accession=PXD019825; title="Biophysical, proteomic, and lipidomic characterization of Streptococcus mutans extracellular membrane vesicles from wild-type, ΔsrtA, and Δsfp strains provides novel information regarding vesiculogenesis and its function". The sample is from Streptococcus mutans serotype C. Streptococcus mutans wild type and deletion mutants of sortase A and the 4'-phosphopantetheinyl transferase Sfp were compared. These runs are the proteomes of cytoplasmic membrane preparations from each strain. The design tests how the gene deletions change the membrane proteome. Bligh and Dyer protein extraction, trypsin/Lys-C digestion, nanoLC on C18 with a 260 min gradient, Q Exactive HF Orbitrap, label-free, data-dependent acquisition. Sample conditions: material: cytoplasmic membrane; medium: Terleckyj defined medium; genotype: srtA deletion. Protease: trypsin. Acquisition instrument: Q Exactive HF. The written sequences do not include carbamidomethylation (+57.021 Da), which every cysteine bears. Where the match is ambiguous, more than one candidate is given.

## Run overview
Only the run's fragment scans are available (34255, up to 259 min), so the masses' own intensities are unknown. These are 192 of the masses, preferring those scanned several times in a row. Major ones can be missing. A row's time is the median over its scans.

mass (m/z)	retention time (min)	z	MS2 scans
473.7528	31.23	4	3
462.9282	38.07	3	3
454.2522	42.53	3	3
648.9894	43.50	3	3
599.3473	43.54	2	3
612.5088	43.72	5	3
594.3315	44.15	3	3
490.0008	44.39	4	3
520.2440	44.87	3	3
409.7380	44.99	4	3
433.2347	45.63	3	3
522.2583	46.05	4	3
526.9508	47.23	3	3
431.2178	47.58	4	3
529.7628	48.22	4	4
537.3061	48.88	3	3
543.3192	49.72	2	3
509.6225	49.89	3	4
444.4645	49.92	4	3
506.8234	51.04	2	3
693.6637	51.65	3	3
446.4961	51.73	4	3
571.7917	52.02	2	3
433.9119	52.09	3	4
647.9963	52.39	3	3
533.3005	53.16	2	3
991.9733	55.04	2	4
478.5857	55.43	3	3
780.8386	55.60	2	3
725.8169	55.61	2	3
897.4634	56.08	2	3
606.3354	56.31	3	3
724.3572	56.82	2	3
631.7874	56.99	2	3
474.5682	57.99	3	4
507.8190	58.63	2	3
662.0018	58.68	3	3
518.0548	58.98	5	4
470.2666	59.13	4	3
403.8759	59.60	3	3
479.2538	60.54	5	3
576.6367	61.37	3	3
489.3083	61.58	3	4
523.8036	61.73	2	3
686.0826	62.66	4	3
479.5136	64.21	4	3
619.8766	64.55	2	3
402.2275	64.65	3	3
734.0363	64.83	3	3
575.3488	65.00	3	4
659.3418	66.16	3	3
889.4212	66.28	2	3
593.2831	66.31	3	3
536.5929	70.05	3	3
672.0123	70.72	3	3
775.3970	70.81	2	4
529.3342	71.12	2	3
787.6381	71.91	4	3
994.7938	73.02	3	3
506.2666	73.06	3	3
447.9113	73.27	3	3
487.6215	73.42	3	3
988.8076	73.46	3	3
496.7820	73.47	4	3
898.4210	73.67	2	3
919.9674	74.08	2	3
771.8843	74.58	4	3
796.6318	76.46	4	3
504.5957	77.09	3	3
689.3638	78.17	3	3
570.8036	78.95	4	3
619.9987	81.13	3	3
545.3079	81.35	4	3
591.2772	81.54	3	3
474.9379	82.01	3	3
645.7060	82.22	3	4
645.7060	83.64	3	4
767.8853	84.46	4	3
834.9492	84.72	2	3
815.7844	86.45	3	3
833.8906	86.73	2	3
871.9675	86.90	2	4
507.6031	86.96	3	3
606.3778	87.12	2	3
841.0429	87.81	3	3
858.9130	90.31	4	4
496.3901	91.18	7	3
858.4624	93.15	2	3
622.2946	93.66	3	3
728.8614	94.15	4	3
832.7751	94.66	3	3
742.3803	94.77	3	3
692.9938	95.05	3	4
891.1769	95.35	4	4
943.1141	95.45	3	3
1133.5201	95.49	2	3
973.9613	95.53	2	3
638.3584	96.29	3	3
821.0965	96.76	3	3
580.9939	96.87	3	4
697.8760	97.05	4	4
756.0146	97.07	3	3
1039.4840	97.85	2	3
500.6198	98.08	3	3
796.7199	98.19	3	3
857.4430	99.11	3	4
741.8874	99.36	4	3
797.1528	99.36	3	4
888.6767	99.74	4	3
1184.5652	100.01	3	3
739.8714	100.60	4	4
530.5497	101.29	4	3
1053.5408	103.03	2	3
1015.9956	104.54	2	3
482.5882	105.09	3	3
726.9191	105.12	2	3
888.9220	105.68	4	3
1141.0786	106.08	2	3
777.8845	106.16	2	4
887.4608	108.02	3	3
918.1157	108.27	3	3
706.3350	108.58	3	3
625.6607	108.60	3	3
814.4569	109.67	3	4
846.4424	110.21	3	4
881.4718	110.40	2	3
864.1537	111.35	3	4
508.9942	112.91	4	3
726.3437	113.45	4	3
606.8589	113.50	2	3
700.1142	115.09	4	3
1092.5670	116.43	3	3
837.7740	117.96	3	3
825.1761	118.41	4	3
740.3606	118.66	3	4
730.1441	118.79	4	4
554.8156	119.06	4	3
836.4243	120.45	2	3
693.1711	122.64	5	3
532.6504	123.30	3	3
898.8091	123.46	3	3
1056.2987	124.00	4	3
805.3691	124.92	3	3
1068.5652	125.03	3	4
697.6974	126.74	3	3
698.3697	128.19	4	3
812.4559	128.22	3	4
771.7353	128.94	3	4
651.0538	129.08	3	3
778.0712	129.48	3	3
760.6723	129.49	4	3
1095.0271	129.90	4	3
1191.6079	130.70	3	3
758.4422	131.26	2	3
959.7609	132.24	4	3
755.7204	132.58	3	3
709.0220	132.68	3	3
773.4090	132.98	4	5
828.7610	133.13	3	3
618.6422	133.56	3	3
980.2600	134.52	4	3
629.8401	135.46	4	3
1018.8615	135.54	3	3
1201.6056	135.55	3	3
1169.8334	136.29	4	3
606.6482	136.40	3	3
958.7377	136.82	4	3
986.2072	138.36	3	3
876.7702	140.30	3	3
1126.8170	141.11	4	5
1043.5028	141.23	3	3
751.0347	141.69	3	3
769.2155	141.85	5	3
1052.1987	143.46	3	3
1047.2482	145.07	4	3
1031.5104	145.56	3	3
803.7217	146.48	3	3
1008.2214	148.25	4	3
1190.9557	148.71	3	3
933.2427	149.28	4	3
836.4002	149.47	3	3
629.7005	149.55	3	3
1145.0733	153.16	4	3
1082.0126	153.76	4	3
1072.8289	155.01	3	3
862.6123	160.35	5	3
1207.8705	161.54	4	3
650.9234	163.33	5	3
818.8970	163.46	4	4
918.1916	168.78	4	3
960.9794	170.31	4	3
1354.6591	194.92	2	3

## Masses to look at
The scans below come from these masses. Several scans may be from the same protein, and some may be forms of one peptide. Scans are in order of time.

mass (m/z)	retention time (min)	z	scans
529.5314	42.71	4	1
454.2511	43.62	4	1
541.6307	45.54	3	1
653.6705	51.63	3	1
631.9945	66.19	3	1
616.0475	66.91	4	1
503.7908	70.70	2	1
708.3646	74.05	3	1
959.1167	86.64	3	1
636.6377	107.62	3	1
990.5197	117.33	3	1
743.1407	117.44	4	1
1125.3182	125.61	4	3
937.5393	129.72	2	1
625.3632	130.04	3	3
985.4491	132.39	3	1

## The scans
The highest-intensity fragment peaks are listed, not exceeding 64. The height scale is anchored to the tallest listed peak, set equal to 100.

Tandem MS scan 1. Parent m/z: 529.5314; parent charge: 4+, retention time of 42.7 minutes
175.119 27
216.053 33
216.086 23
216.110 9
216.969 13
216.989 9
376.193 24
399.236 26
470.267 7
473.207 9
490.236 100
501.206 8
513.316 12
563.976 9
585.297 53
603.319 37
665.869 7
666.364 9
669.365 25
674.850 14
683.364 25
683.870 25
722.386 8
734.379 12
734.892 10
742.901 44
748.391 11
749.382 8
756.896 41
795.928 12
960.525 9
Marked peaks: 175.12 = y1, 376.19 = y3, 490.24 = y4, 603.32 = y5, 960.53 = y8, 722.39 = y12++, 399.24 = b3, 470.27 = b4, 585.30 = b5, 683.36 = b12++, 756.90 = b13++, 473.21 = y4-NH3, 674.85 = b12-NH3++, 748.39 = b13-NH3++, 683.87 = b12++ M+1
Plausible peptides:
#1 RIEADSNNVRPLFINNSR [99%]

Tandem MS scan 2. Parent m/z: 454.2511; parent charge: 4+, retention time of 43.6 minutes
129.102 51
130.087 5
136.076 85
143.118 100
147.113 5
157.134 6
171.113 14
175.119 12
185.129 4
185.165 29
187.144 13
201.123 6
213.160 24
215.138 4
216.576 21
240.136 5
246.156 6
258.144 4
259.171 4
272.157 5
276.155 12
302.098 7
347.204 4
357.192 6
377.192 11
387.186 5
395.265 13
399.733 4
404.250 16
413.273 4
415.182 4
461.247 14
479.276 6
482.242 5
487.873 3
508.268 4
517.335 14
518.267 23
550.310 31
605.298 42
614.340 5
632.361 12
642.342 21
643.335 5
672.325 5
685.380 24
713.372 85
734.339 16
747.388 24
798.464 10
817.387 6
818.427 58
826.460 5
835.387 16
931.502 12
Marked peaks: 147.11 = y1, 276.16 = y2, 404.25 = y3, 517.34 = y4, 259.17 = y4++, 632.36 = y5, 747.39 = y6, 818.43 = y7, 931.50 = y8, 171.11 = b2, 129.10 = y1-H2O, 130.09 = y1-NH3, 258.14 = y2-H2O, 143.12 = a2, 240.14 = internal-PAA, 302.10 = internal-ADD, 377.19 = internal-YGR, 415.18 = internal-IADD, 136.08 = immonium Y
Plausible peptides:
#1 GLYGRPPAAIADDIKEK [99%]
Probably mixed in: LVVTITESGNTAR (3+), giving 175.12 = y1, 213.16 = b2, 246.16 = y2, 347.20 = y3, 413.27 = b4, 461.25 = y4, 518.27 = y5, 605.30 = y6, 734.34 = y7, 835.39 = y8

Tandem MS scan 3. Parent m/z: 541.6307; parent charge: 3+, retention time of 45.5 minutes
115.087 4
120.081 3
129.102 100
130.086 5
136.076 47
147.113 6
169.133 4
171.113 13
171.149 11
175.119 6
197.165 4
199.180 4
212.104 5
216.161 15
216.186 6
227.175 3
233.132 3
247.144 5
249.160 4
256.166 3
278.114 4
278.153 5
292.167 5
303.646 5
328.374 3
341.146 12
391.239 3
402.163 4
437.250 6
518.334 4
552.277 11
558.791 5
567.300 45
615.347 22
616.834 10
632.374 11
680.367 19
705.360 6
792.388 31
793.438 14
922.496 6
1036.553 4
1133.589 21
Marked peaks: 175.12 = y1, 437.25 = y3, 552.28 = y4, 680.37 = y5, 922.50 = y7, 1036.55 = y8, 1133.59 = y9, 567.30 = y9++, 616.83 = y10++, 292.17 = b2, 391.24 = b3, 558.79 = y9-NH3++, 341.15 = internal-PNE, 136.08 = immonium Y
Plausible peptides:
#1 YKVVPNEIKDYVR [90%]

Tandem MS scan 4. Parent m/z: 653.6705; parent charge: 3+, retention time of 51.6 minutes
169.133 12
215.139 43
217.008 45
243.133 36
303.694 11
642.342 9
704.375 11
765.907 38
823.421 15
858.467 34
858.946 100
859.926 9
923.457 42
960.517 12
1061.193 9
Marked peaks: 960.52 = y8, 765.91 = y13++, 823.42 = y14++, 858.95 = y15++, 923.46 = y16++, 243.13 = b2, 215.14 = a2
Plausible peptides:
#1 IEADSNNVRPLFINNSR [90%]

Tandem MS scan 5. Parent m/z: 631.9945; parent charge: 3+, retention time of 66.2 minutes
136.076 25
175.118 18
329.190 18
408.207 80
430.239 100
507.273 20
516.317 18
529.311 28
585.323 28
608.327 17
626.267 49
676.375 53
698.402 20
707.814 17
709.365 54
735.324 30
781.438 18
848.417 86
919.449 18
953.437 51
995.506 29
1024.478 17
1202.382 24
Marked peaks: 408.21 = y4, 507.27 = y5, 608.33 = y6, 709.37 = y7, 953.44 = y9, 1024.48 = y10, 585.32 = b5, 698.40 = b6, 781.44 = b7-H2O
Plausible peptides:
#1 KLDDLLTAADETTVSSSK [90%]

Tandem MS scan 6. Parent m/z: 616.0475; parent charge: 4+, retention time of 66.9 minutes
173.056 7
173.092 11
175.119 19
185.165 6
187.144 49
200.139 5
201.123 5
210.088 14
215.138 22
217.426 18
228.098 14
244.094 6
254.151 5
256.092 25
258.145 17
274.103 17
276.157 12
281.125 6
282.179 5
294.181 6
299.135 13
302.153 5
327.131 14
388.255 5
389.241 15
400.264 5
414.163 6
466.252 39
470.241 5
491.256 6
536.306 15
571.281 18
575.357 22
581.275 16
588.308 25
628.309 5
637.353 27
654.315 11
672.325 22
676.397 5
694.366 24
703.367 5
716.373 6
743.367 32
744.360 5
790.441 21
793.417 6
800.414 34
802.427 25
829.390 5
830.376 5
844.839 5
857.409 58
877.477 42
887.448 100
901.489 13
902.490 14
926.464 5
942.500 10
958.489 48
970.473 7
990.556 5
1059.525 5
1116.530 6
Marked peaks: 276.16 = y2, 389.24 = y3, 536.31 = y4, 491.26 = y8++, 902.49 = b8, 258.15 = y2-H2O
Plausible peptides:
#1 GQNLLGYRNYADDVVCSFIQ[Deamidated]K [55%]
#2 another sequence or form [45%]

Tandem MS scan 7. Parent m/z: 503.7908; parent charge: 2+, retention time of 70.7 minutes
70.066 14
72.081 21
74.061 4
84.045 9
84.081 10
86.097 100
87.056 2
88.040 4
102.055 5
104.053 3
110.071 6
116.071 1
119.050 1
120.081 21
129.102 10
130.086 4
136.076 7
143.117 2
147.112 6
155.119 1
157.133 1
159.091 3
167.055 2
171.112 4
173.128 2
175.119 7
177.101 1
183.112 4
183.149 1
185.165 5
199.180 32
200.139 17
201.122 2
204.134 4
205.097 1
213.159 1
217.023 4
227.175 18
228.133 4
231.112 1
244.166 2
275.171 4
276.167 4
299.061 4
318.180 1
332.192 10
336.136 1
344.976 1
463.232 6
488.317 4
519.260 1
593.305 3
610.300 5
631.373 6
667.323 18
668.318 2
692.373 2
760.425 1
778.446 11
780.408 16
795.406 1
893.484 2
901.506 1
Marked peaks: 147.11 = y1, 204.13 = y2, 275.17 = y3, 332.19 = y4, 463.23 = y5, 610.30 = y6, 667.32 = y7, 780.41 = y8, 893.48 = y9, 227.18 = b2, 129.10 = y1-H2O, 130.09 = y1-NH3, 199.18 = a2, 143.12 = internal-IG-CO, 171.11 = internal-IG, 177.10 = internal-GF-CO, 205.10 = internal-GF, 318.18 = internal-IGF, 336.14 = internal-GFM, 84.08 = immonium K-NH3, 86.10 = immonium L/I, 104.05 = immonium M, 120.08 = immonium F
Plausible peptides:
#1 ILIGFMGAGK [99%]

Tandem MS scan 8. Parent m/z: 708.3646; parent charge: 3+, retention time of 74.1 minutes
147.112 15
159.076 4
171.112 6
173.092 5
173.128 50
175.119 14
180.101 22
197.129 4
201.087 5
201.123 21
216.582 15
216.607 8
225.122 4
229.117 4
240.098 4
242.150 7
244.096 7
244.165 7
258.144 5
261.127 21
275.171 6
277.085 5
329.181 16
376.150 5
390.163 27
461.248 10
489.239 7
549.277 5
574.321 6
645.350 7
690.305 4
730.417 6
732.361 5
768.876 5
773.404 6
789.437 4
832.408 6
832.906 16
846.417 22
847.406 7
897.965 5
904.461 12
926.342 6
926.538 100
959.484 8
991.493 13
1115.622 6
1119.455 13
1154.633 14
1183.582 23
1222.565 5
Marked peaks: 175.12 = y1, 732.36 = y6, 846.42 = y7, 959.48 = y8, 1183.58 = y10, 897.97 = y15++, 201.12 = b2, 329.18 = b3, 768.88 = y13-NH3++, 832.41 = y14-H2O++, 832.91 = y14-NH3++, 173.13 = a2
Plausible peptides:
#1 SLQIQQEISHLNSQINDR [90%]

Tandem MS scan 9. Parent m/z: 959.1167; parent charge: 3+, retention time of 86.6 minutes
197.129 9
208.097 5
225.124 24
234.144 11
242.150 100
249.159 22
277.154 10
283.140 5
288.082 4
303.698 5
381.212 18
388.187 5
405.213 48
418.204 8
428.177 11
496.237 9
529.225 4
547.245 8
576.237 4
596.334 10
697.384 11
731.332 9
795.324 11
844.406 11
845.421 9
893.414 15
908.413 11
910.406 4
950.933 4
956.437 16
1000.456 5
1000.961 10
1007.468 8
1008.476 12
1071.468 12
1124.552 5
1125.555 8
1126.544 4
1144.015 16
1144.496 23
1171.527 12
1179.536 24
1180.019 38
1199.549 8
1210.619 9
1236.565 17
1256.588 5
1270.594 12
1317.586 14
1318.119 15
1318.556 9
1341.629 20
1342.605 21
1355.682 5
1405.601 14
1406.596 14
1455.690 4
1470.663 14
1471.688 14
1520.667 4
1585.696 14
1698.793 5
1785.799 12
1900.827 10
Marked peaks: 234.14 = y2, 381.21 = y3, 496.24 = y4, 956.44 = y8, 1199.55 = y10, 1270.59 = y11, 1341.63 = y12, 1470.66 = y13, 1585.70 = y14, 1698.79 = y15, 1785.80 = y16, 893.41 = y16++, 1900.83 = y17, 950.93 = y17++, 1000.46 = y18++, 1144.02 = y21++, 1179.54 = y22++, 1317.59 = y24++, 242.15 = b2, 405.21 = b3, 225.12 = b2-NH3, 388.19 = b3-NH3, 249.16 = internal-YI-CO, 277.15 = internal-YI, 288.08 = internal-GDD, 1000.96 = y18++ M+1
Plausible peptides:
#1 LQYIAGDDVDSLDEAASRPYAEDFSK [99%]
Probably mixed in: DGKPVVTPSQDMVLGNYYLTM[Oxidation]EGADR (3+), giving 418.20 = y4, 547.25 = y5, 596.33 = b6, 697.38 = b7, 795.32 = y7, 908.41 = y8, 1071.47 = y9, 1124.55 = b11, 1405.60 = y12

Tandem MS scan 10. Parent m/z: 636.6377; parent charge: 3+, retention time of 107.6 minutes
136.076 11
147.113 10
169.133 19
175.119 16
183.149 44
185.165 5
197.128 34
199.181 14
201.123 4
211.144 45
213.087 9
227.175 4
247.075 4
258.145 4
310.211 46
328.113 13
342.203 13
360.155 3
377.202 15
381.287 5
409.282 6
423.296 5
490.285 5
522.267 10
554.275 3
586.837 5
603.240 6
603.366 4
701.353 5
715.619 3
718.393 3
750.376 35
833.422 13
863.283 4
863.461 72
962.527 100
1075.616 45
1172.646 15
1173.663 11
Marked peaks: 147.11 = y1, 377.20 = y3, 490.29 = y4, 603.37 = y5, 718.39 = y6, 833.42 = y7, 227.18 = b2, 342.20 = b3, 554.28 = b5, 701.35 = b6, 258.15 = y2-H2O, 199.18 = a2
Plausible peptides:
#1 LLDPDFQDMDDIITEK [90%]
Probably mixed in: VPIVLDIFAER (2+), giving 175.12 = y1, 197.13 = b2, 310.21 = b3, 409.28 = b4, 522.27 = y4, 750.38 = y6, 863.46 = y7, 962.53 = y8, 1075.62 = y9

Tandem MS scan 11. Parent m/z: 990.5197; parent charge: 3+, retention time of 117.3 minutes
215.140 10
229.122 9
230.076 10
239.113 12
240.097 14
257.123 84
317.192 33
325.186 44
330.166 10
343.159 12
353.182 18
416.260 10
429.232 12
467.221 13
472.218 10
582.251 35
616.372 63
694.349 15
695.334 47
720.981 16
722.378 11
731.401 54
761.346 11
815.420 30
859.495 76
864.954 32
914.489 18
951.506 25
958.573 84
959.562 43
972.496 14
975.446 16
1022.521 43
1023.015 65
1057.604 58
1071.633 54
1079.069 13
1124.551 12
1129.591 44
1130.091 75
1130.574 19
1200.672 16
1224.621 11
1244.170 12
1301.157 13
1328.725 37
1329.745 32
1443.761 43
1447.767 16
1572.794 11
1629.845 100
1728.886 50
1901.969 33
Marked peaks: 317.19 = y3, 416.26 = y4, 616.37 = y6, 731.40 = y7, 859.50 = y8, 958.57 = y9, 1071.63 = y10, 1200.67 = y11, 1443.76 = y13, 1572.79 = y14, 1629.85 = y15, 815.42 = y15++, 1728.89 = y16, 864.95 = y16++, 914.49 = y17++, 1022.52 = y19++, 1079.07 = y20++, 1129.59 = y21++, 257.12 = b3, 239.11 = b3-H2O, 240.10 = b3-NH3, 353.18 = b4-NH3, 467.22 = b5-H2O, 582.25 = b6-NH3, 694.35 = b7-H2O, 695.33 = b7-NH3, 1124.55 = b11-H2O, 230.08 = internal-DN, 330.17 = internal-LTD, 343.16 = internal-IDN, 429.23 = internal-LTDV, 1023.02 = y19++ M+1, 1130.09 = y21++ M+1
Plausible peptides:
#1 QGAIDNLTLTDVVGEDQEIVKDSLVAAR [99%]

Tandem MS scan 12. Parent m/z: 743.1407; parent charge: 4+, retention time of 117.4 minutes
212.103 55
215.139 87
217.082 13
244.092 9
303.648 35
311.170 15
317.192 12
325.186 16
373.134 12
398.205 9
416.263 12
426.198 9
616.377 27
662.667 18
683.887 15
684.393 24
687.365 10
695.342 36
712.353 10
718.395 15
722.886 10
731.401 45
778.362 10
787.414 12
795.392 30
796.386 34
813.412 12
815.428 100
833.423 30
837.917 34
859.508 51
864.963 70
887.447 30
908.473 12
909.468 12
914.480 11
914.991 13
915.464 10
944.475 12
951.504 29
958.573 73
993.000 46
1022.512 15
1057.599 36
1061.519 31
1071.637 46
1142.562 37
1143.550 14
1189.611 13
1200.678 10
The same neutral mass as scan 11, in a different charge state and at about the same time. Shared peaks include that scan's y8, y9, y10, y11, y15++, y16++, y17++ and y19++.
Marked peaks: 317.19 = y3, 416.26 = y4, 616.38 = y6, 731.40 = y7, 859.51 = y8, 958.57 = y9, 1071.64 = y10, 1200.68 = y11, 815.43 = y15++, 864.96 = y16++, 914.48 = y17++, 1022.51 = y19++, 712.35 = b7, 813.41 = b8, 1142.56 = b11, 695.34 = b7-NH3, 795.39 = b8-H2O, 796.39 = b8-NH3, 908.47 = b9-H2O, 909.47 = b9-NH3, 215.14 = internal-LT, 217.08 = internal-TD, 244.09 = internal-DQ, 373.13 = internal-EDQ
Plausible peptides:
#1 QGAIDNLTLTDVVGEDQEIVKDSLVAAR [99%]

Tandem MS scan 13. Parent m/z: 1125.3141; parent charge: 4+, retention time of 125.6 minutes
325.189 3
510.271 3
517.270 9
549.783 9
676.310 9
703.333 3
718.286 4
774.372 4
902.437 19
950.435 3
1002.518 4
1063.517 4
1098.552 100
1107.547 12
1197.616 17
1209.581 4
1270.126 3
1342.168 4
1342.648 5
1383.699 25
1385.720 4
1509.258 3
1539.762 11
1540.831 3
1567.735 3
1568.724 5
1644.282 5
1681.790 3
Marked peaks: 517.27 = y4, 703.33 = y6, 774.37 = y7, 902.44 = y9, 1098.55 = y11, 549.78 = y11++, 1197.62 = y12, 1383.70 = y13, 1539.76 = y15, 1209.58 = b10, 1567.74 = b14, 1107.55 = b20++, 325.19 = internal-PQV
Plausible peptides:
#1 YTNDRGELIFTAADIKGYANPQVSGYLGVWVPVGAAADQDVR picked at isotope +1 [90%]

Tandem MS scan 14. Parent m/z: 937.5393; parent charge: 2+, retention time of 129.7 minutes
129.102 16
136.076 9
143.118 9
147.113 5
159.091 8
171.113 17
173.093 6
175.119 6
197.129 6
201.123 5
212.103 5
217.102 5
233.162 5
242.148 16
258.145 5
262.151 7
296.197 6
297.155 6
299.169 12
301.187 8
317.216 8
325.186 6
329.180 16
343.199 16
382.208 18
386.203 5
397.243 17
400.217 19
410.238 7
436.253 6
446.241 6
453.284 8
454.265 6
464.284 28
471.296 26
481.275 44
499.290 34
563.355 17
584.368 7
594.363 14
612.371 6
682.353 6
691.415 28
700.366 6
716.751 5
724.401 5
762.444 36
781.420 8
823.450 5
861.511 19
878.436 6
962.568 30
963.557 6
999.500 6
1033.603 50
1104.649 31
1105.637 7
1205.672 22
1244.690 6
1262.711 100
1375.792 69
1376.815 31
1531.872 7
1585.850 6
Marked peaks: 147.11 = y1, 317.22 = y3, 464.28 = y4, 563.36 = y5, 691.42 = y7, 762.44 = y8, 861.51 = y9, 962.57 = y10, 1033.60 = y11, 1104.65 = y12, 1205.67 = y13, 1262.71 = y14, 1375.79 = y15, 1531.87 = y17, 171.11 = b2, 242.15 = b3, 343.20 = b4, 400.22 = b5, 499.29 = b6, 612.37 = b7, 129.10 = y1-H2O, 1244.69 = y14-H2O, 325.19 = b4-H2O, 382.21 = b5-H2O, 481.28 = b6-H2O, 594.36 = b7-H2O, 143.12 = a2, 173.09 = internal-AT, 201.12 = internal-TV, 258.15 = internal-TGV, 299.17 = internal-VAGA, 329.18 = internal-ATGV
Plausible peptides:
#1 GLATGVIGTAATVAGAVFAVK [99%]

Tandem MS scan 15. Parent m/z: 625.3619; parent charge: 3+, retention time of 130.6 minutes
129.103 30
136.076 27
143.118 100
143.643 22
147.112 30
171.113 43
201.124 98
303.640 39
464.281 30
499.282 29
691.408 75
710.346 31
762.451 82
Same neutral mass as scan 14, in a different charge state. The peaks in common include that scan's b2, b6, y1, y4, y7 and y8.
Marked peaks: 147.11 = y1, 464.28 = y4, 691.41 = y7, 762.45 = y8, 171.11 = b2, 499.28 = b6, 143.12 = a2, 201.12 = internal-TV
Plausible peptides:
#1 GLATGVIGTAATVAGAVFAVK [90%]

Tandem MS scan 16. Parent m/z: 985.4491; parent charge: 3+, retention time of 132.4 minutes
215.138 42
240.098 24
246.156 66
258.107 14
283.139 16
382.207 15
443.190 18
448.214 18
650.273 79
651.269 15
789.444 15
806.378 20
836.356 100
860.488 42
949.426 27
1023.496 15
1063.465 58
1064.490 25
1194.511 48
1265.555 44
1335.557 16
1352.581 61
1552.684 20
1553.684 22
Marked peaks: 246.16 = y2, 448.21 = y4, 650.27 = y6, 836.36 = y7, 949.43 = y8, 1063.47 = y9, 1194.51 = y10, 1265.56 = y11, 1352.58 = y12, 258.11 = b2, 443.19 = b4, 1335.56 = y12-NH3, 240.10 = b2-H2O, 806.38 = b8-H2O, 283.14 = internal-ANP, 382.21 = internal-PANV
Plausible peptides:
#1 EQANPANVTVSDDFLSAMNLWSDSDAR picked at isotope +1 [90%]

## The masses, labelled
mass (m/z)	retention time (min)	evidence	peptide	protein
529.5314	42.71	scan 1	RIEADSNNVRPLFINNSR	aroK
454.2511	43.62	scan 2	GLYGRPPAAIADDIKEK	Oxaloacetate decarboxylase subunit alpha (A0AAX1K426)
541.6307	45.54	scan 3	YKVVPNEIKDYVR	Oxaloacetate decarboxylase subunit alpha (A0AAX1K426)
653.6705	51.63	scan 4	IEADSNNVRPLFINNSR	aroK
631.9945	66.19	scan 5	KLDDLLTAADETTVSSSK	ORF2
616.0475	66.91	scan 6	GQNLLGYRNYADDVVCSFIQ[Deamidated]K (uncertain)	Oxaloacetate decarboxylase subunit alpha (A0AAX1K426), if the peptide is right
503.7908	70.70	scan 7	ILIGFMGAGK	aroK
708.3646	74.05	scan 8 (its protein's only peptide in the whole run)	SLQIQQEISHLNSQINDR	ftsL (rests on one peptide)
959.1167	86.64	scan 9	LQYIAGDDVDSLDEAASRPYAEDFSK	wapA
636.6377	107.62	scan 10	LLDPDFQDMDDIITEK	aroK
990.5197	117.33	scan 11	QGAIDNLTLTDVVGEDQEIVKDSLVAAR	wapA
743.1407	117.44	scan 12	QGAIDNLTLTDVVGEDQEIVKDSLVAAR	wapA
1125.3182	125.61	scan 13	YTNDRGELIFTAADIKGYANPQVSGYLGVWVPVGAAADQDVR picked at isotope +1	-
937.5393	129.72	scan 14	GLATGVIGTAATVAGAVFAVK	DUF3042 family protein (A0AAX1K322)
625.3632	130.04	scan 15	GLATGVIGTAATVAGAVFAVK	DUF3042 family protein (A0AAX1K322)
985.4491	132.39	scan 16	EQANPANVTVSDDFLSAMNLWSDSDAR picked at isotope +1	ORF2

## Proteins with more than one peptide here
- Scans 1, 4, 7 and 10: 4 peptides of Shikimate kinase (aroK, A0AAX1K5B1). These scans cover residues 4-13, 19-34 and 104-121 of its 158 residues.
- Scans 2 and 3: 2 peptides of Oxaloacetate decarboxylase subunit alpha (IGS65_003125, A0AAX1K426). These scans cover residues 361-390 of its 463 residues. Scan 6 may belong here too.
- Scans 5 and 16: 2 peptides of ORF2 protein (ORF2, P95775). These scans cover residues 101-118 and 205-231 of its 231 residues.
- Scans 9, 11 and 12: 2 peptides of Wall-associated protein (wapA, P11000). These scans cover residues 206-259 of its 453 residues.